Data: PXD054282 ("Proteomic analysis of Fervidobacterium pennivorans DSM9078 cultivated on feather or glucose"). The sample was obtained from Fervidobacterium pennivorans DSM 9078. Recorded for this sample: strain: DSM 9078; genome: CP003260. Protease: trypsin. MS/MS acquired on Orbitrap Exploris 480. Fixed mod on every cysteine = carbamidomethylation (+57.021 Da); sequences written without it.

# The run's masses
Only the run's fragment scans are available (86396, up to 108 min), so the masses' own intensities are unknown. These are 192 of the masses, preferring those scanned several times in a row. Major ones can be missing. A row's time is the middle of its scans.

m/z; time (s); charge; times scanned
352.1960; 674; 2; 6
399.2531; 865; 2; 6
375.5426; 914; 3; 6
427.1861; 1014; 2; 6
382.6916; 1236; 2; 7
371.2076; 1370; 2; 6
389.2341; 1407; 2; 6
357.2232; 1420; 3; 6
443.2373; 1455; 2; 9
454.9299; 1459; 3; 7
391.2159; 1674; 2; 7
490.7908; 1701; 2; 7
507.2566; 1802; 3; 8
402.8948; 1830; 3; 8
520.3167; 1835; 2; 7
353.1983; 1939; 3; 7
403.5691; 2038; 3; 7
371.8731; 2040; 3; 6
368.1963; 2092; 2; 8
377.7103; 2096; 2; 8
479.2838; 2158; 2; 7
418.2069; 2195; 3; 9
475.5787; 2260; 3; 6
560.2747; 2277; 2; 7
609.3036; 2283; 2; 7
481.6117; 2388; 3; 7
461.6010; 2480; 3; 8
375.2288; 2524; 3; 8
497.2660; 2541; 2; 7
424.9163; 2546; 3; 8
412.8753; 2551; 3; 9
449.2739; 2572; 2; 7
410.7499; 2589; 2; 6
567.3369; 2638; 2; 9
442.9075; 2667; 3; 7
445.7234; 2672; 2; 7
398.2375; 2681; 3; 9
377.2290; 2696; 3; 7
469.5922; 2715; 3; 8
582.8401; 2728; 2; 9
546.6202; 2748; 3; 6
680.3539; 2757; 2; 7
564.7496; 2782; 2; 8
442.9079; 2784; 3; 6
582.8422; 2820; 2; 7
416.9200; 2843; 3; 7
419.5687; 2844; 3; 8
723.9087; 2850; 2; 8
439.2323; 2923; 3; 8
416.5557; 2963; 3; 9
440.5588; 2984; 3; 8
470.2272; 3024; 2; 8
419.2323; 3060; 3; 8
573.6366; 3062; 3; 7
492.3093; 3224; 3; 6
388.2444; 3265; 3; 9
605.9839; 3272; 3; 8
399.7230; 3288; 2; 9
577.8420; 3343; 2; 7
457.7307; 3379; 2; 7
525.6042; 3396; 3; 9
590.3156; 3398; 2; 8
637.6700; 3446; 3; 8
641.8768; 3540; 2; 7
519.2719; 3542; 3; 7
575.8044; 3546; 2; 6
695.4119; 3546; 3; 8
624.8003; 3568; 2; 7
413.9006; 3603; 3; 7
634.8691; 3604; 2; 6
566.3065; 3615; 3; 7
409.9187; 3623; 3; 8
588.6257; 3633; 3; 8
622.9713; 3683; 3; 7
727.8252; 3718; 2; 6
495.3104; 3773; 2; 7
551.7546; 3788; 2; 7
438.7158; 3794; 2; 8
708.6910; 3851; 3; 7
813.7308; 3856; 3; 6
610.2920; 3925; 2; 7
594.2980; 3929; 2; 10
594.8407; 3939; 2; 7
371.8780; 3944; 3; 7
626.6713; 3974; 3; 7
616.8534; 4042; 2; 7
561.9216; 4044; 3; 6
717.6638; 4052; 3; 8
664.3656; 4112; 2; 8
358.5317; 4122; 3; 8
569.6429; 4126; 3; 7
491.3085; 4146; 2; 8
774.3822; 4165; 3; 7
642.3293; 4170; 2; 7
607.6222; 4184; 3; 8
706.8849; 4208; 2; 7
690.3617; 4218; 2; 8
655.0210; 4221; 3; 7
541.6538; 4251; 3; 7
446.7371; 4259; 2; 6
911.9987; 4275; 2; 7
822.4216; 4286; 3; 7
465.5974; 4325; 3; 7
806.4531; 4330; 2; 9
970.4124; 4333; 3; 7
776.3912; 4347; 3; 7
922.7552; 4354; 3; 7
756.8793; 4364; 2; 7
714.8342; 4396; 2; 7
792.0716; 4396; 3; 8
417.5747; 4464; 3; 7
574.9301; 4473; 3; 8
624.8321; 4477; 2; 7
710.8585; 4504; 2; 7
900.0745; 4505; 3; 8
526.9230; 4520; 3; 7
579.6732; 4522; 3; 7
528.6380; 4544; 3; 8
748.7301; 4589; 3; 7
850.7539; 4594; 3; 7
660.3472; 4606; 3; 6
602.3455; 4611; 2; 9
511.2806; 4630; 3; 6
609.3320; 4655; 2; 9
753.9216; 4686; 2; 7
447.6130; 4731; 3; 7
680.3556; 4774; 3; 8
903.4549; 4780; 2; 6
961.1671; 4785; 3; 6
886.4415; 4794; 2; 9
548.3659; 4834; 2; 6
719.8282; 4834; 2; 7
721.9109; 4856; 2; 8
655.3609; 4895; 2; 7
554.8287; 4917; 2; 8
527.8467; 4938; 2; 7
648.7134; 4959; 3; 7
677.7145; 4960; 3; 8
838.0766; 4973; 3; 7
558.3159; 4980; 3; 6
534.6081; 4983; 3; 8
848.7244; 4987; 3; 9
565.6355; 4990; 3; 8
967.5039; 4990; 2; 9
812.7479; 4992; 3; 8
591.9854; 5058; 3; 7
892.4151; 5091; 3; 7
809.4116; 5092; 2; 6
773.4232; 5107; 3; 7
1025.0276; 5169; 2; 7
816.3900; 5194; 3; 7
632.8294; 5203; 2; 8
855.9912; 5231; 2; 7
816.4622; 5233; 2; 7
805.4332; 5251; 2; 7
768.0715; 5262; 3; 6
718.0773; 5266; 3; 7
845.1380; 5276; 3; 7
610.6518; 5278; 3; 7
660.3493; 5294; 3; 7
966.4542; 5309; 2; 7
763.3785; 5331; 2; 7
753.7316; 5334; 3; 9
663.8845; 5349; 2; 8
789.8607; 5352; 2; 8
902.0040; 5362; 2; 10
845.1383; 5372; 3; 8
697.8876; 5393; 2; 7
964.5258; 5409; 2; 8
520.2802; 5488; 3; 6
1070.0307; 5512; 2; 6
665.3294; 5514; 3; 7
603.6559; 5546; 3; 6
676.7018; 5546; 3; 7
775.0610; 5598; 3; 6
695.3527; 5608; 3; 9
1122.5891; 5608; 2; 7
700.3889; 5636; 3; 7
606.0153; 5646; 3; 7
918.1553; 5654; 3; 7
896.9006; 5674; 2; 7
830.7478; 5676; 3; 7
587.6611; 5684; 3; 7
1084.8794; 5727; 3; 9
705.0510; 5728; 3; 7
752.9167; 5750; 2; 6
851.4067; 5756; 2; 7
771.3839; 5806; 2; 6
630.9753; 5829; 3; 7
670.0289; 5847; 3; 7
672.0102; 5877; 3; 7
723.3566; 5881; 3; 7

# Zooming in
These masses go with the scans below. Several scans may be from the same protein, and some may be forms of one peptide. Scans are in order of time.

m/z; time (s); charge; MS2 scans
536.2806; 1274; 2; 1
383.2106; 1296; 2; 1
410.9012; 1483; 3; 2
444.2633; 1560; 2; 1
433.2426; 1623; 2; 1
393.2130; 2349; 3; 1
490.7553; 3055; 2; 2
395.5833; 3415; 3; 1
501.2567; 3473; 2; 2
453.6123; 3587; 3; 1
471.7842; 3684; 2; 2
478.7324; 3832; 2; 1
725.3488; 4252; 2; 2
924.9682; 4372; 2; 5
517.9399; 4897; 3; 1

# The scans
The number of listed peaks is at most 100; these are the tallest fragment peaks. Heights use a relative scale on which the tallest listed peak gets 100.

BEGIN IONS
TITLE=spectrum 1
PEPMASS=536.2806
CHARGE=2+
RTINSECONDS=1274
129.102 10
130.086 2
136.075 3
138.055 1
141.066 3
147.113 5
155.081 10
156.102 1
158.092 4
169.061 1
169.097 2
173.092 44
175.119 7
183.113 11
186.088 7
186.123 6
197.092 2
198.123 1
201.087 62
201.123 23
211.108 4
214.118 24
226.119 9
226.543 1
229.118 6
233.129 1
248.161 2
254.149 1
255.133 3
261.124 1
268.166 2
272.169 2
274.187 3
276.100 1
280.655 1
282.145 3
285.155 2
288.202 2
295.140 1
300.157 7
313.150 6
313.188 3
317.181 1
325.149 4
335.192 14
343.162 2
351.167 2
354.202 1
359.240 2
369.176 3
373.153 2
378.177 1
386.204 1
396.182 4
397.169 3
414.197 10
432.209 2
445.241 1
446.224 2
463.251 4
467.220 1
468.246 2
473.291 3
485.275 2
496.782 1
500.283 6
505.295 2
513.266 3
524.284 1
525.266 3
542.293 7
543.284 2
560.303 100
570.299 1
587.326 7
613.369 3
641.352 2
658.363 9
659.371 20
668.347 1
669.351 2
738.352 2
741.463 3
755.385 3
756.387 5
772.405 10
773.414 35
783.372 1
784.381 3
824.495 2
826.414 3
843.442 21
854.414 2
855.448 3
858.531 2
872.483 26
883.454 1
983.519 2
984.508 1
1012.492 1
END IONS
Best match: EVANANNALR
How sure: 99%
Also possible: none
From: histidine kinase (Ferpe_1958, H9UER3)
Annotation: 201.123 -> a2 | 843.442 -> y8 | 414.197 -> b4 | 772.405 -> y7 | 658.363 -> y6 | 587.326 -> y5 | 175.119 -> y1 | 300.157 -> b3 | 229.118 -> b2 | 211.108 -> b2-H2O | 463.251 -> y9-NH3++ | 158.092 -> y1-NH3 | 282.145 -> b3-H2O | 826.414 -> y8-NH3 | 755.385 -> y7-NH3 | 397.169 -> b4-NH3 | 359.240 -> y3 | 288.202 -> y2 | 285.155 -> int VAN | 386.204 -> a4 | 570.299 -> y5-NH3 | 467.220 -> b5-H2O
Looks chimeric with: AEVNVPQSTK (2+, m/z 536.79): 147.113 -> y1 | 201.087 -> b2 | 248.161 -> y2 | 335.192 -> y3 | 513.266 -> b5 | 560.303 -> y5 | 659.371 -> y6 | 773.414 -> y7 | 872.483 -> y8

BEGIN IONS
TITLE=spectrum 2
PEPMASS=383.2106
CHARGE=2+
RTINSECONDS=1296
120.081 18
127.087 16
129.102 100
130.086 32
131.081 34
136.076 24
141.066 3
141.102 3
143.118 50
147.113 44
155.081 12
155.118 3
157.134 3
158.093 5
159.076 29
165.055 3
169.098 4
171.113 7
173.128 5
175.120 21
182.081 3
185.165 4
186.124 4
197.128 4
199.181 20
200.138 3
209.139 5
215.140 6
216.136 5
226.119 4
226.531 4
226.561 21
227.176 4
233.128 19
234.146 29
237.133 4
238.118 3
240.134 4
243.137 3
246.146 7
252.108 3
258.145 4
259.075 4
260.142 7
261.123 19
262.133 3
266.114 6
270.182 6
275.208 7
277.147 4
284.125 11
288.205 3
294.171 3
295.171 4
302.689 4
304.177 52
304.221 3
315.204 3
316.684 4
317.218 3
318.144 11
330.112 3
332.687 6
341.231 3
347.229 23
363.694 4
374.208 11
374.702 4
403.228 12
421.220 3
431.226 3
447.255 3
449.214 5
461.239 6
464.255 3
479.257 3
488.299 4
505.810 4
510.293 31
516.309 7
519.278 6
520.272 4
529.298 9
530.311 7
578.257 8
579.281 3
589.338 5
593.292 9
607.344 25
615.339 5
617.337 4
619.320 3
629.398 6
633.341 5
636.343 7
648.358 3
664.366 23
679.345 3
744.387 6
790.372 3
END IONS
Best match: TGPYLSK
How sure: 99%
Also possible: none
From: Uncharacterized protein (Ferpe_1500, H9UDH6)
Annotation: 129.102 -> y1-H2O | 304.177 -> y5++ | 147.113 -> y1 | 131.081 -> a2 | 130.086 -> y1-NH3 | 510.293 -> y4 | 159.076 -> b2 | 234.146 -> y2 | 607.344 -> y5 | 136.076 -> imm Y | 664.366 -> y6 | 347.229 -> y3 | 374.208 -> parent-H2O++ | 318.144 -> int GPY | 332.687 -> y6++ | 461.239 -> int PYLS | 589.338 -> y5-H2O | 216.136 -> y2-H2O | 374.702 -> parent-NH3++ | 295.171 -> y5-H2O++ | 238.118 -> b3-H2O | 141.066 -> b2-H2O

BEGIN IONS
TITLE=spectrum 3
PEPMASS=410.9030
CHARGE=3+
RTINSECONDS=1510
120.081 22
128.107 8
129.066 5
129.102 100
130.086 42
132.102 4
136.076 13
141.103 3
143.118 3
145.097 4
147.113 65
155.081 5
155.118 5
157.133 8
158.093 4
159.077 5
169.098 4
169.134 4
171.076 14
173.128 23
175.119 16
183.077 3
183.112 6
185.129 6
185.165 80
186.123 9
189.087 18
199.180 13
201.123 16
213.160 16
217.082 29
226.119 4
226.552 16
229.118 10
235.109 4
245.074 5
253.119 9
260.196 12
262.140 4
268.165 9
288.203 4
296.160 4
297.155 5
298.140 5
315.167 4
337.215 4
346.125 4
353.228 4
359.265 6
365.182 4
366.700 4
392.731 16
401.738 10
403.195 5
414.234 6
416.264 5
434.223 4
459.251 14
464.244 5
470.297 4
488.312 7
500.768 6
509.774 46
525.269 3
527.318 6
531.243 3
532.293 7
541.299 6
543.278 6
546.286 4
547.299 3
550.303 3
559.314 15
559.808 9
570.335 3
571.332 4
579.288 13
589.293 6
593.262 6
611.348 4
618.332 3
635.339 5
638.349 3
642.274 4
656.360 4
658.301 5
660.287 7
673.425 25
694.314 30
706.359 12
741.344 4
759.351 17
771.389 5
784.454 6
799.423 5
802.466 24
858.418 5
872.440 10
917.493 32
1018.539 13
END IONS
Best match: IVTDEGKEVIK
How sure: 99%
Also possible: none
From: histidine kinase (Ferpe_1958, H9UER3)
Annotation: 129.102 -> y1-H2O | 185.165 -> a2 | 147.113 -> y1 | 509.774 -> y9++ | 130.086 -> y1-NH3 | 917.493 -> y8 | 217.082 -> int TD | 673.425 -> y6 | 802.466 -> y7 | 173.128 -> int VT-CO | 189.087 -> int TD-CO | 201.123 -> int VT | 392.731 -> y7-H2O++ | 213.160 -> b2 | 559.314 -> y10++ | 459.251 -> y8++ | 1018.539 -> y9 | 260.196 -> y2 | 229.118 -> int EV | 401.738 -> y7++ | 872.440 -> b8 | 186.123 -> int GK | 488.312 -> y4 | 784.454 -> y7-H2O | 183.112 -> int VT-H2O | 500.768 -> y9-H2O++ | 414.234 -> int GKEV | 359.265 -> y3 | 297.155 -> int EGK-H2O | 346.125 -> int TDE | 470.297 -> y4-H2O | 315.167 -> int EGK | 337.215 -> y6++ | 550.303 -> y10-H2O++

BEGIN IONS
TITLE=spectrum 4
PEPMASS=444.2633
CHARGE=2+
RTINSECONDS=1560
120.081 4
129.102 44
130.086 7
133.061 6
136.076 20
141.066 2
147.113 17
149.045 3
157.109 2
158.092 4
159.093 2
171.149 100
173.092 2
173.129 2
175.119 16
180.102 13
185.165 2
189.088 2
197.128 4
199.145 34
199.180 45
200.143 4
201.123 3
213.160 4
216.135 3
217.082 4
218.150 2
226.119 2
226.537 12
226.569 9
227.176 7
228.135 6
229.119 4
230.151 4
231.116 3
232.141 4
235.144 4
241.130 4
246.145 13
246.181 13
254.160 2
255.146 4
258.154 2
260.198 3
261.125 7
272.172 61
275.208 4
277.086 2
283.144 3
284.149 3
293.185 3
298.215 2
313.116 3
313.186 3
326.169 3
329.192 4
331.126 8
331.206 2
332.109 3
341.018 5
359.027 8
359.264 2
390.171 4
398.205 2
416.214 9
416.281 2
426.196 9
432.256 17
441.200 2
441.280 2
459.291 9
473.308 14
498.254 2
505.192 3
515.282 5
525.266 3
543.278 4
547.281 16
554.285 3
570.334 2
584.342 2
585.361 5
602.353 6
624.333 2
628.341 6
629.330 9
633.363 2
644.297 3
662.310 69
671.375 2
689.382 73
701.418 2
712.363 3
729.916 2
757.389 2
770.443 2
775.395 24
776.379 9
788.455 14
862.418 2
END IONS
Best match: VVSEGGLVK
How sure: 99%
Also possible: none
From: histidine kinase (Ferpe_1958, H9UER3)
Annotation: 171.149 -> a2 | 689.382 -> y7 | 129.102 -> y1-H2O | 199.145 -> b2 | 147.113 -> y1 | 788.455 -> y8 | 473.308 -> y5 | 246.181 -> y2 | 331.126 -> int SEGG | 130.086 -> y1-NH3 | 228.135 -> int GGL | 602.353 -> y6 | 416.281 -> y4 | 359.264 -> y3 | 671.375 -> y7-H2O | 770.443 -> y8-H2O | 584.342 -> y6-H2O | 624.333 -> b7-H2O

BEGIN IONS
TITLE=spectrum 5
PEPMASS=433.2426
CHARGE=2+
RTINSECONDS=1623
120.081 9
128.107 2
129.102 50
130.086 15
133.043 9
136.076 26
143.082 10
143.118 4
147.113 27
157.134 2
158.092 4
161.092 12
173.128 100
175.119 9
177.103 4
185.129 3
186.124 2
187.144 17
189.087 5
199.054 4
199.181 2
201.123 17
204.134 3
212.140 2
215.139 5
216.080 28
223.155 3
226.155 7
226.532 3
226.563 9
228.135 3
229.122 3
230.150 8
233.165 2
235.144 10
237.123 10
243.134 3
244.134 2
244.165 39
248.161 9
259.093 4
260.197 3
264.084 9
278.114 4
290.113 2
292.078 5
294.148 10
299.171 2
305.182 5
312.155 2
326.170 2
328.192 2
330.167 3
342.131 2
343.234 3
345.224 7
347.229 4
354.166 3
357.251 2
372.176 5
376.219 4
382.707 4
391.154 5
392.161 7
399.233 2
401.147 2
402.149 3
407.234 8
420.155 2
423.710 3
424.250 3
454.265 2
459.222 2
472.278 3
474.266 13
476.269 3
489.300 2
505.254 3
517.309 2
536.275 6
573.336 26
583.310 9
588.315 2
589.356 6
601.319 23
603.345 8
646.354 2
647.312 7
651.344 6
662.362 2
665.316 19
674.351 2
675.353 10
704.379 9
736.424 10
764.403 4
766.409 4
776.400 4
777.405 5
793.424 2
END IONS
Best match: VYNLATGK
How sure: 90%
Also possible: none
From: Uncharacterized protein (Ferpe_1500, H9UDH6)
Annotation: 129.102 -> y1-H2O | 147.113 -> y1 | 136.076 -> imm Y | 130.086 -> y1-NH3 | 235.144 -> a2 | 603.345 -> y6 | 305.182 -> y3 | 376.219 -> y4 | 766.409 -> y7 | 204.134 -> y2 | 472.278 -> y5-NH3 | 489.300 -> y5 | 186.124 -> y2-H2O
Looks chimeric with: CMVEVAR (2+, m/z 432.71): 175.119 -> y1 | 292.078 -> b2 | 345.224 -> y3 | 474.266 -> y4 | 573.336 -> y5 | 704.379 -> y6

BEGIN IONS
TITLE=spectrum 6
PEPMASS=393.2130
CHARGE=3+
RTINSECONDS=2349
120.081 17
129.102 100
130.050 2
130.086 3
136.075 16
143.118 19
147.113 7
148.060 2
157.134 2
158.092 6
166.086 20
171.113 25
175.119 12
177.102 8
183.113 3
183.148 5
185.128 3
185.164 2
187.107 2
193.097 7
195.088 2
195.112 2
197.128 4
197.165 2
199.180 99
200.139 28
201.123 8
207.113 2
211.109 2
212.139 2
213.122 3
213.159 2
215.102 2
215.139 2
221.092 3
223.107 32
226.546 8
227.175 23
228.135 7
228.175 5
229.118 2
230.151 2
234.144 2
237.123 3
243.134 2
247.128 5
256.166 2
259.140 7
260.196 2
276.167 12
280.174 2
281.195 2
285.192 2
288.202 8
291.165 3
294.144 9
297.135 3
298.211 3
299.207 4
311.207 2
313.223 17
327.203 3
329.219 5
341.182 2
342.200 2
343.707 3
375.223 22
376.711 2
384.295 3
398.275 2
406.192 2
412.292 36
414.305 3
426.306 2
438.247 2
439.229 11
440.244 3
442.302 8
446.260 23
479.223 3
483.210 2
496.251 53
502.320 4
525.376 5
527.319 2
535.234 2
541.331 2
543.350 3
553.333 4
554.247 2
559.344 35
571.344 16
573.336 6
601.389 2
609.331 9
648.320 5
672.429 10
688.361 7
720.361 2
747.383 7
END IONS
Best match: ISKEIGM[Oxidation]DLR
How sure: 70%
Also possible: none
From: Methylase involved in ubiquinone/menaquinone biosynthesis (Ferpe_0280, H9UA78), if the peptide is right
Annotation: 571.344 -> b5 | 175.119 -> y1 | 288.202 -> y2 | 201.123 -> b2 | 158.092 -> y1-NH3 | 329.219 -> b3 | 553.333 -> b5-H2O | 183.113 -> b2-H2O | 543.350 -> a5 | 311.207 -> b3-H2O
Looks chimeric with: KTVLEIGYTR (3+, m/z 393.90): 230.151 -> b2 | 276.167 -> y2 | 439.229 -> y3 | 442.302 -> b4 | 496.251 -> y4 | 609.331 -> y5

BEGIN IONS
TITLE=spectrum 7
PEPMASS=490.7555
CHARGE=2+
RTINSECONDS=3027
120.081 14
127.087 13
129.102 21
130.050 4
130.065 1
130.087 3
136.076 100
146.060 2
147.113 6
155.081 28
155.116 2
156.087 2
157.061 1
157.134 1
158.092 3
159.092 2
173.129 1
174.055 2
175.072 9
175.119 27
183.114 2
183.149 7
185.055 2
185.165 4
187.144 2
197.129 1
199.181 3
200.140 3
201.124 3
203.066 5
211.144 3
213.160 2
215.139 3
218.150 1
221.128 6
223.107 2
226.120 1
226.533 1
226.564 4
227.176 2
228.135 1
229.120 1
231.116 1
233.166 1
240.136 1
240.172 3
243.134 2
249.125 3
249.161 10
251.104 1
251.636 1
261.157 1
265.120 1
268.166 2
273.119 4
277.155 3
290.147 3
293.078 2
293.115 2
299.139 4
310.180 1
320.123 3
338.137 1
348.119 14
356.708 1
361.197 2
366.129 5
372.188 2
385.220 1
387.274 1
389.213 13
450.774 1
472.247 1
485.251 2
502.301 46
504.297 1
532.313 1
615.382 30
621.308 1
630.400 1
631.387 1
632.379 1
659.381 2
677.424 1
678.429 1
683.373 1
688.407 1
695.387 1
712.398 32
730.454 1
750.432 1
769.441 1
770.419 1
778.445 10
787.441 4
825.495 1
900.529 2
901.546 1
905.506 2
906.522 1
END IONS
Best match: DSYIIVDR
How sure: 99%
Also possible: none
From: Uncharacterized protein (Ferpe_1500, H9UDH6)
Annotation: 136.076 -> imm Y | 502.301 -> y4 | 615.382 -> y5 | 175.119 -> y1 | 348.119 -> b3-H2O | 389.213 -> y3 | 249.161 -> int YI-CO | 778.445 -> y6 | 175.072 -> a2 | 203.066 -> b2 | 366.129 -> b3 | 185.165 -> int IV-CO | 273.119 -> y2-NH3 | 199.181 -> int II-CO | 290.147 -> y2 | 277.155 -> int YI | 158.092 -> y1-NH3 | 227.176 -> int II | 223.107 -> int SY-CO | 185.055 -> b2-H2O | 372.188 -> y3-NH3 | 213.160 -> int IV | 338.137 -> a3 | 251.104 -> int SY

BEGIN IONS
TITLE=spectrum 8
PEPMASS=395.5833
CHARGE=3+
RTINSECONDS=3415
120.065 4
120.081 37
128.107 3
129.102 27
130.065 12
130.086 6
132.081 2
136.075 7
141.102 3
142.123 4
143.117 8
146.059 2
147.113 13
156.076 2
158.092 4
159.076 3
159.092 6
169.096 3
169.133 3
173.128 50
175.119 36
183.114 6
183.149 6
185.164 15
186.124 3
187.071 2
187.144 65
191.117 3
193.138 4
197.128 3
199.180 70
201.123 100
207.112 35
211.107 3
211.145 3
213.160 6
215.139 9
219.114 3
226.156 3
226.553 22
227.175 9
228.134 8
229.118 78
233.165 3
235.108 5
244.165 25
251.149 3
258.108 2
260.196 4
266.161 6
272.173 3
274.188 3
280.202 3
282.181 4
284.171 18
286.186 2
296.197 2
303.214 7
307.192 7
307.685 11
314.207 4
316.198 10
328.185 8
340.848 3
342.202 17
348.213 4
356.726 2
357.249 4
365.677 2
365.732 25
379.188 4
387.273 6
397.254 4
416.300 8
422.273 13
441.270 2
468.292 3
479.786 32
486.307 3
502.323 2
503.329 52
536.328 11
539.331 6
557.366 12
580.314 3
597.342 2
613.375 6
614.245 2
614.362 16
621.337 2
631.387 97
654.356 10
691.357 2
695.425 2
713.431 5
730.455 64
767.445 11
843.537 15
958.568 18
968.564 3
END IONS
Best match: IIDLVQSLKR
How sure: 99%
Also possible: none
From: histidine kinase (Ferpe_1958, H9UER3)
Annotation: 201.123 -> int SL | 631.387 -> y5 | 229.118 -> int ID | 199.180 -> a2 | 730.455 -> y6 | 503.329 -> y4 | 173.128 -> int SL-CO | 175.119 -> y1 | 479.786 -> y8++ | 365.732 -> y6++ | 958.568 -> y8 | 342.202 -> b3 | 614.362 -> y5-NH3 | 843.537 -> y7 | 185.164 -> int LV-CO | 422.273 -> y7++ | 536.328 -> y9++ | 307.685 -> y5-NH3++ | 316.198 -> y5++ | 227.175 -> b2 | 416.300 -> y3 | 228.134 -> int VQ | 328.185 -> int DLV | 307.192 -> y5-H2O++ | 303.214 -> y2 | 613.375 -> y5-H2O | 183.114 -> int SL-H2O | 213.160 -> int LV | 713.431 -> y6-NH3 | 314.207 -> a3 | 158.092 -> y1-NH3 | 486.307 -> y4-NH3 | 441.270 -> int IDLV | 356.726 -> y6-H2O++ | 286.186 -> y2-NH3
Looks chimeric with: TISIIDAAIHK (3+, m/z 394.57): 147.113 -> y1 | 215.139 -> b2 | 284.171 -> y2 | 397.254 -> y3 | 468.292 -> y4 | 539.331 -> y5 | 654.356 -> y6 | 767.445 -> y7

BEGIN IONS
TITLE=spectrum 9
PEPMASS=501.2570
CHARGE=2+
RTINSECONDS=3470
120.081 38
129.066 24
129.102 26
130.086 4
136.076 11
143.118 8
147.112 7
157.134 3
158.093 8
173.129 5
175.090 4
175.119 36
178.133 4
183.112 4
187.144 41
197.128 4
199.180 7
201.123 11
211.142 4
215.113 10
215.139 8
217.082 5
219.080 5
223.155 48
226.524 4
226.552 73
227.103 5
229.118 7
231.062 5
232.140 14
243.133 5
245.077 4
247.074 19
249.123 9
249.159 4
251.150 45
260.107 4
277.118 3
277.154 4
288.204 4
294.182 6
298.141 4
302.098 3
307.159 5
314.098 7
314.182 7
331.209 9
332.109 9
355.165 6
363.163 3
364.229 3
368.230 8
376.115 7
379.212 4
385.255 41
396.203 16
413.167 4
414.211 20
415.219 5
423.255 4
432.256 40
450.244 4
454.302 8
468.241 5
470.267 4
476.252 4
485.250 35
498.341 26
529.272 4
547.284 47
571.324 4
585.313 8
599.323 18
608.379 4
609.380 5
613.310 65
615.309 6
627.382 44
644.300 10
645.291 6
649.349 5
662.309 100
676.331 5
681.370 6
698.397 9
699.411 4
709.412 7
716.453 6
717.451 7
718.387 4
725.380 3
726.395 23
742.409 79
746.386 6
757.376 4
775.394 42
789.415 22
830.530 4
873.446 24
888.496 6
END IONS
Best match: GAMDELPIR
How sure: 99%
Also possible: none
From: histidine kinase (Ferpe_1958, H9UER3)
Annotation: 742.409 -> y6 | 627.382 -> y5 | 385.255 -> y3 | 175.119 -> y1 | 498.341 -> y4 | 873.446 -> y7 | 129.066 -> b2 | 158.093 -> y1-NH3 | 368.230 -> y3-NH3 | 376.115 -> int MDE | 609.380 -> y5-H2O | 288.204 -> y2 | 260.107 -> b3 | 725.380 -> y6-NH3
Looks chimeric with: HIYAQIIDDTVGR (3+, m/z 500.93): 232.140 -> y2 | 251.150 -> b2 | 331.209 -> y3 | 414.211 -> b3 | 432.256 -> y4 | 485.250 -> b4 | 547.284 -> y5 | 613.310 -> b5 | 662.309 -> y6 | 726.395 -> b6 | 775.394 -> y7

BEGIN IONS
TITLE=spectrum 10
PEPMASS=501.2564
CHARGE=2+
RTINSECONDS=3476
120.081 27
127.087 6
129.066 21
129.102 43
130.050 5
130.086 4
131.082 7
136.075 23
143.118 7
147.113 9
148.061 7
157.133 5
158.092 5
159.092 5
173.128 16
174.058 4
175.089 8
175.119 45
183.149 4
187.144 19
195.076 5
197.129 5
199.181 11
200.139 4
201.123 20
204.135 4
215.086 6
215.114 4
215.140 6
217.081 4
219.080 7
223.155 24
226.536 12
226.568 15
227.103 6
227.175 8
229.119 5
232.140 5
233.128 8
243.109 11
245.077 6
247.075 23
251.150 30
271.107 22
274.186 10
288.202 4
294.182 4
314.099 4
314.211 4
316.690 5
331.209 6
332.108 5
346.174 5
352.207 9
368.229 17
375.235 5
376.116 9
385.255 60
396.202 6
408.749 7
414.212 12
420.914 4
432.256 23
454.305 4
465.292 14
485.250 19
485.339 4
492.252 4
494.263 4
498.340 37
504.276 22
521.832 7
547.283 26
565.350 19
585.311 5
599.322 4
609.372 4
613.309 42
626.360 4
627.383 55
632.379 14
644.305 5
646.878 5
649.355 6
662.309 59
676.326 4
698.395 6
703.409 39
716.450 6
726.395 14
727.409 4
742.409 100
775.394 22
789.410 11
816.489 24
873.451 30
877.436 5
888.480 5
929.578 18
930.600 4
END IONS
Same precursor as scan 9 and at about the same time. The peaks in common include scan 9's b2, y1, y2, y3, y4, y5, y6 and y7.
Best match: GAMDELPIR
How sure: 99%
Also possible: none
From: histidine kinase (Ferpe_1958, H9UER3)
Annotation: 742.409 -> y6 | 385.255 -> y3 | 627.383 -> y5 | 175.119 -> y1 | 498.340 -> y4 | 873.451 -> y7 | 129.066 -> b2 | 368.229 -> y3-NH3 | 376.116 -> int MDE | 158.092 -> y1-NH3 | 288.202 -> y2 | 609.372 -> y5-H2O | 492.252 -> parent-H2O++
Looks chimeric with: HIYAQIIDDTVGR (3+, m/z 500.93): 232.140 -> y2 | 251.150 -> b2 | 331.209 -> y3 | 414.212 -> b3 | 432.256 -> y4 | 485.250 -> b4 | 547.283 -> y5 | 613.309 -> b5 | 662.309 -> y6 | 726.395 -> b6 | 775.394 -> y7 | 888.480 -> y8

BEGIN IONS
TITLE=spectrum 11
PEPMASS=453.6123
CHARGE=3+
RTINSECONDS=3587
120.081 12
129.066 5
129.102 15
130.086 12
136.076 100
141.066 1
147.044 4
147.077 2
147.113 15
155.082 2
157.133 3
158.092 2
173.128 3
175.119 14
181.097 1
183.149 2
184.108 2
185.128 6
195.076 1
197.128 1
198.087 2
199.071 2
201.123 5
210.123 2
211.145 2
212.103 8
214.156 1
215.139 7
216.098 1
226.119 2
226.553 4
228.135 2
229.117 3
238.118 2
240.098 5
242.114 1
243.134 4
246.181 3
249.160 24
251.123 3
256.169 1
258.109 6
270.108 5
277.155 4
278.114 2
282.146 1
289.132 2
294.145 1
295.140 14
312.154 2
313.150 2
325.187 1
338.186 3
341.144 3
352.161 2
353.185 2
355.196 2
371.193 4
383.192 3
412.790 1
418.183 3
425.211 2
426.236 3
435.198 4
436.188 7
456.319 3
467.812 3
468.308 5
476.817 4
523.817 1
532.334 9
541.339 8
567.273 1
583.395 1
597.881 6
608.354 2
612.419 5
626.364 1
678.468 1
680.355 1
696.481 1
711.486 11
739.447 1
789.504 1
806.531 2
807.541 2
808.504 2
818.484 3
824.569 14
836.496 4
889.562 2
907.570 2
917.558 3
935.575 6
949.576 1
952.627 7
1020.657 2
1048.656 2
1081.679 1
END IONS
Best match: YLEQIVRPLVK with an M+1 precursor
How sure: 99%
Also possible: none
From: histidine kinase (Ferpe_1958, H9UER3)
Annotation: 136.076 -> imm Y | 249.160 -> a2 | 129.102 -> y1-H2O | 147.113 -> y1 | 824.569 -> y7 | 130.086 -> y1-NH3 | 711.486 -> y6 | 532.334 -> y9-H2O++ | 541.339 -> y9++ | 952.627 -> y8 | 215.139 -> int LE-CO | 597.881 -> y10++ | 258.109 -> int EQ | 468.308 -> y8-NH3++ | 240.098 -> int EQ-H2O | 612.419 -> y5 | 371.193 -> int LEQ | 243.134 -> int LE | 476.817 -> y8++ | 277.155 -> b2 | 246.181 -> y2 | 456.319 -> y4 | 807.541 -> y7-NH3 | 353.185 -> int LEQ-H2O | 183.149 -> int PL-CO | 211.145 -> int PL | 1081.679 -> y9 | 412.790 -> y7++

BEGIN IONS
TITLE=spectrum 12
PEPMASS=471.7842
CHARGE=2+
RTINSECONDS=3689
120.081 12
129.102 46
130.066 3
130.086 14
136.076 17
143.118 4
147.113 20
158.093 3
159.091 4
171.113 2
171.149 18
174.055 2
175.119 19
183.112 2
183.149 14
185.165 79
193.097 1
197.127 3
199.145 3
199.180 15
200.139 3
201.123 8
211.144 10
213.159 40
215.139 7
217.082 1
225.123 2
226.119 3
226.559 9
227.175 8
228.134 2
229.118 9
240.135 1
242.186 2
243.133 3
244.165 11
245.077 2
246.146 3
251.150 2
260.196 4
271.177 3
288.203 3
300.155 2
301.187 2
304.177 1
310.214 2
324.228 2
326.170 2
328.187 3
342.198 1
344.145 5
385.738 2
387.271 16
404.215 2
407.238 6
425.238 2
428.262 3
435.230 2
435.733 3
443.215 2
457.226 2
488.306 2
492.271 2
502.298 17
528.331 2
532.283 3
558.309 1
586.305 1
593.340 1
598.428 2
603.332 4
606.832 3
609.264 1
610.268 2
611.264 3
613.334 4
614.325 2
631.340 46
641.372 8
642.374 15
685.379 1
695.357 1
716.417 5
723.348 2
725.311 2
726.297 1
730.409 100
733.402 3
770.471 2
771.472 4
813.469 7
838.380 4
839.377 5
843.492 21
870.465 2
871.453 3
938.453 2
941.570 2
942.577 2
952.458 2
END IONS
Best match: VLVEDVLR
How sure: 99%
Also possible: none
From: histidine kinase (Ferpe_1958, H9UER3)
Annotation: 730.409 -> y6 | 185.165 -> a2 | 631.340 -> y5 | 213.159 -> b2 | 843.492 -> y7 | 175.119 -> y1 | 502.298 -> y4 | 387.271 -> y3 | 229.118 -> int VE | 201.123 -> int VE-CO | 344.145 -> int VED | 613.334 -> y5-H2O | 328.187 -> int DVL | 271.177 -> y2-NH3 | 288.203 -> y2 | 158.093 -> y1-NH3 | 443.215 -> int VEDV | 457.226 -> int LVED | 245.077 -> int ED | 217.082 -> int ED-CO
Looks chimeric with: MPLDVLEK (2+, m/z 472.76): 147.113 -> y1 | 488.306 -> y4 | 603.332 -> y5 | 716.417 -> y6 | 813.469 -> y7

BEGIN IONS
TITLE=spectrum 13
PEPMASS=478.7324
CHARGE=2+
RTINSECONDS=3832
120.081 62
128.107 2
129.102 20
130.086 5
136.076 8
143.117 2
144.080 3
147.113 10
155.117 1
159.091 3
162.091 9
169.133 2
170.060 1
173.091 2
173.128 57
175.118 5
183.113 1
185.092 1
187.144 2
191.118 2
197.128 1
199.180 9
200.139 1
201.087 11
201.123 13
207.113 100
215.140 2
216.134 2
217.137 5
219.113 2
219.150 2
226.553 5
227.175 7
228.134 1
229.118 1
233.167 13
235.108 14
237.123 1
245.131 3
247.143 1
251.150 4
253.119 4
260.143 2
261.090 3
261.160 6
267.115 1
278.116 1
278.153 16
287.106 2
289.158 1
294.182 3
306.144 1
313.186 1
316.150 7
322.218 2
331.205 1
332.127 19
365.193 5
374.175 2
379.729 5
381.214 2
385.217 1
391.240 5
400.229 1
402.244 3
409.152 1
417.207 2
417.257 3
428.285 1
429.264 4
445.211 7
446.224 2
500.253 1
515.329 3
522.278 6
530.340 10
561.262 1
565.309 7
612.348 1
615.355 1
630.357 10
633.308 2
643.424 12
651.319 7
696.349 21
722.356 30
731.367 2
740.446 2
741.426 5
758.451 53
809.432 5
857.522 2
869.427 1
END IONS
Best match: SFAEMIMK
How sure: 99%
Also possible: none
From: histidine kinase (Ferpe_1958, H9UER3)
Annotation: 207.113 -> a2 | 120.081 -> imm F | 722.356 -> y6 | 129.102 -> y1-H2O | 332.127 -> int AEM | 278.153 -> y2 | 235.108 -> b2 | 147.113 -> y1 | 445.211 -> int AEMI | 651.319 -> y5 | 522.278 -> y4 | 130.086 -> y1-NH3 | 391.240 -> y3 | 374.175 -> int EMI | 260.143 -> y2-H2O | 633.308 -> y5-H2O | 306.144 -> b3 | 869.427 -> y7

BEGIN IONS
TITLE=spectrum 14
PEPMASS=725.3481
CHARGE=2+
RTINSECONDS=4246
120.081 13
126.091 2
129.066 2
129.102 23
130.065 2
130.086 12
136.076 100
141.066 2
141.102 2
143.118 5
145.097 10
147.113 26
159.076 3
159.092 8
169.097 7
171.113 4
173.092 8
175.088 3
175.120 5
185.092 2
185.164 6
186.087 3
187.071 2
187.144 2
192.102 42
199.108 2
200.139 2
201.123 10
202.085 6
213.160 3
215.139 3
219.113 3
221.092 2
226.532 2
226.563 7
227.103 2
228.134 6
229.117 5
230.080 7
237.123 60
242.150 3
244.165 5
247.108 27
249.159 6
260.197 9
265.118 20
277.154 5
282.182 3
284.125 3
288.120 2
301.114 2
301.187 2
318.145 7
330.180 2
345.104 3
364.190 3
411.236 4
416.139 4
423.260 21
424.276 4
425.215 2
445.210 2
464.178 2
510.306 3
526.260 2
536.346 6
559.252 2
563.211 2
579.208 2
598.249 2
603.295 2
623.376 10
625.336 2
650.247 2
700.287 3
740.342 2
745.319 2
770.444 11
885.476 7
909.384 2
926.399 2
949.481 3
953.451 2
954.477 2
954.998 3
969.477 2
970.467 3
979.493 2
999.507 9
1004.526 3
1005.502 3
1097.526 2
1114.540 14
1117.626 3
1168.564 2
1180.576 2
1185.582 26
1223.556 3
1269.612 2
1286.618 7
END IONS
Best match: YTADNDFSIYIK
How sure: 99%
Also possible: none
From: histidine kinase (Ferpe_1958, H9UER3)
Annotation: 136.076 -> imm Y | 237.123 -> a2 | 247.108 -> b2-H2O | 1185.582 -> y10 | 147.113 -> y1 | 129.102 -> y1-H2O | 423.260 -> y3 | 265.118 -> b2 | 1114.540 -> y9 | 120.081 -> imm F | 130.086 -> y1-NH3 | 770.444 -> y6 | 623.376 -> y5 | 201.123 -> int SI | 145.097 -> int TA-CO | 999.507 -> y8 | 260.197 -> y2 | 173.092 -> int TA | 1286.618 -> y11 | 885.476 -> y7 | 318.145 -> b3-H2O | 249.159 -> int IY-CO | 536.346 -> y4 | 277.154 -> int IY | 416.139 -> int ADND | 364.190 -> int SIY | 345.104 -> int DND | 159.076 -> int AD-CO | 288.120 -> int TAD | 464.178 -> int NDFS | 187.071 -> int AD | 301.114 -> int ADN

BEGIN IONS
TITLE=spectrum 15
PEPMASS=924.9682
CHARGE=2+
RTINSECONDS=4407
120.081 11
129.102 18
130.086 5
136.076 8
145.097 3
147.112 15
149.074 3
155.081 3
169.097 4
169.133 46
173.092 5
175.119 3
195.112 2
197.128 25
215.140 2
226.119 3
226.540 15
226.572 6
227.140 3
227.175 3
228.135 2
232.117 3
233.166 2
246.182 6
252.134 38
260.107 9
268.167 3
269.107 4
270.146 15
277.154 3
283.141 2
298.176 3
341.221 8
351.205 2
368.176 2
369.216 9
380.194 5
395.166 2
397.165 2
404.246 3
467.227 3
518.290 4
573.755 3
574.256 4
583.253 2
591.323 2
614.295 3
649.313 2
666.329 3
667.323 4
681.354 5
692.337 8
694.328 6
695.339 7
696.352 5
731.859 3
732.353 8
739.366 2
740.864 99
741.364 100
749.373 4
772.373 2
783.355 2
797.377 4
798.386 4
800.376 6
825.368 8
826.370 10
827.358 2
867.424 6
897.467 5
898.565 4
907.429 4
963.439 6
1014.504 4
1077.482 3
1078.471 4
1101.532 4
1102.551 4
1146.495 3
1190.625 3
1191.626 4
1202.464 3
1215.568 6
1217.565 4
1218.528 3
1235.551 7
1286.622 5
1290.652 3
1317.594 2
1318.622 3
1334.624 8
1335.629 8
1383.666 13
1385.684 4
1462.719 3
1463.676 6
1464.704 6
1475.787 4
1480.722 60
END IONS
Best match: unidentified

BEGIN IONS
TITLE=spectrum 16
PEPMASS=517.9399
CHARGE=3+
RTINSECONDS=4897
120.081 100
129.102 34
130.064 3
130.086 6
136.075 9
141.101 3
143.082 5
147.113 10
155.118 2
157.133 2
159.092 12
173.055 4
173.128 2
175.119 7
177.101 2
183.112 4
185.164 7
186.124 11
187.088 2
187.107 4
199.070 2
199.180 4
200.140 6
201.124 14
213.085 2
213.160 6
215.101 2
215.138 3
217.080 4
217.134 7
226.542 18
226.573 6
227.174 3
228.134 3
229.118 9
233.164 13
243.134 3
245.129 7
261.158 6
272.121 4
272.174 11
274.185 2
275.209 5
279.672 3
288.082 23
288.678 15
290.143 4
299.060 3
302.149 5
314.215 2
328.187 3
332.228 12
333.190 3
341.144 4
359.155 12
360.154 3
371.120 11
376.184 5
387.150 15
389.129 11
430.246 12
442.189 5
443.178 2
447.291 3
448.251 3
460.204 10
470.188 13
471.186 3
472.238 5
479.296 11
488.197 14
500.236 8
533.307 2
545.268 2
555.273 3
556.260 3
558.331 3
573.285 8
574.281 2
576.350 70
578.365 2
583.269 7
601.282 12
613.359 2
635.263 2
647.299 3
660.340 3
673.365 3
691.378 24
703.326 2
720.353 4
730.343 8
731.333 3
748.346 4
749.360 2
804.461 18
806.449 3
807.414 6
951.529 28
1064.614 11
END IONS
Best match: TN[Deamidated]GDVIFIDPFGKK
How sure: 98%
Also possible: none
From: Uncharacterized protein (Ferpe_1500, H9UDH6)
Annotation: 120.081 -> imm F | 576.350 -> y5 | 129.102 -> y1-H2O | 951.529 -> y8 | 691.378 -> y6 | 288.082 -> int N[Deamidated]GD | 804.461 -> y7 | 288.678 -> y5++ | 387.150 -> int N[Deamidated]GDV | 201.124 -> int ID-CO | 488.197 -> b5 | 470.188 -> b5-H2O | 233.164 -> int IF-CO | 601.282 -> b6 | 430.246 -> int PFGK | 332.228 -> y3 | 186.124 -> int GK | 479.296 -> y4 | 371.120 -> b4-H2O | 1064.614 -> y9 | 389.129 -> b4 | 147.113 -> y1 | 460.204 -> a5 | 229.118 -> int ID | 730.343 -> b7-H2O | 573.285 -> a6 | 583.269 -> b6-H2O | 217.134 -> int PF-CO | 185.164 -> int VI-CO | 245.129 -> int PF | 130.086 -> y1-NH3 | 213.160 -> int VI | 261.158 -> int IF | 376.184 -> int FID | 275.209 -> y2 | 302.149 -> int PFG | 173.055 -> int N[Deamidated]G | 748.346 -> b7 | 272.121 -> int GDV | 217.080 -> b2 | 187.107 -> int DV-CO | 720.353 -> a7 | 360.154 -> int DPF | 333.190 -> int FGK | 328.187 -> int DVI | 673.365 -> y6-H2O | 213.085 -> int DP | 215.101 -> int DV | 199.070 -> b2-H2O

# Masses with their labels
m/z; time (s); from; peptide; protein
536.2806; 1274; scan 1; EVANANNALR; histidine kinase (H9UER3)
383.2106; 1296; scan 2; TGPYLSK; Uncharacterized protein (H9UDH6)
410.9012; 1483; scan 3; IVTDEGKEVIK; histidine kinase (H9UER3)
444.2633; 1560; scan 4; VVSEGGLVK; histidine kinase (H9UER3)
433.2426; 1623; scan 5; VYNLATGK; Uncharacterized protein (H9UDH6)
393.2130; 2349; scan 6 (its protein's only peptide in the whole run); ISKEIGM[Oxidation]DLR (uncertain); Methylase involved in ubiquinone/menaquinone biosynthesis (H9UA78), if the peptide is right (rests on one peptide)
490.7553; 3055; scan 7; DSYIIVDR; Uncharacterized protein (H9UDH6)
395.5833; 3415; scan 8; IIDLVQSLKR; histidine kinase (H9UER3)
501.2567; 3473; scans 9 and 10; GAMDELPIR; histidine kinase (H9UER3)
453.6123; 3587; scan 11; YLEQIVRPLVK with an M+1 precursor; histidine kinase (H9UER3)
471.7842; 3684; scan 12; VLVEDVLR; histidine kinase (H9UER3)
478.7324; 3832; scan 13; SFAEMIMK; histidine kinase (H9UER3)
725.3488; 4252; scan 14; YTADNDFSIYIK; histidine kinase (H9UER3)
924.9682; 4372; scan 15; unassigned; -
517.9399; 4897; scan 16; TN[Deamidated]GDVIFIDPFGKK; Uncharacterized protein (H9UDH6)

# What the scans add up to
- Scans 1, 3, 4, 8, 9, 10, 11, 12, 13 and 14: 9 peptides of histidine kinase (Ferpe_1958, H9UER3). These scans cover residues 61-92, 97-106, 122-130, 233-240, 426-435, 452-459 and 520-530 of its 614 residues.
- Scans 2, 5, 7 and 16: 4 peptides of Uncharacterized protein (Ferpe_1500, H9UDH6). These scans cover residues 60-73, 103-117 and 225-232 of its 346 residues.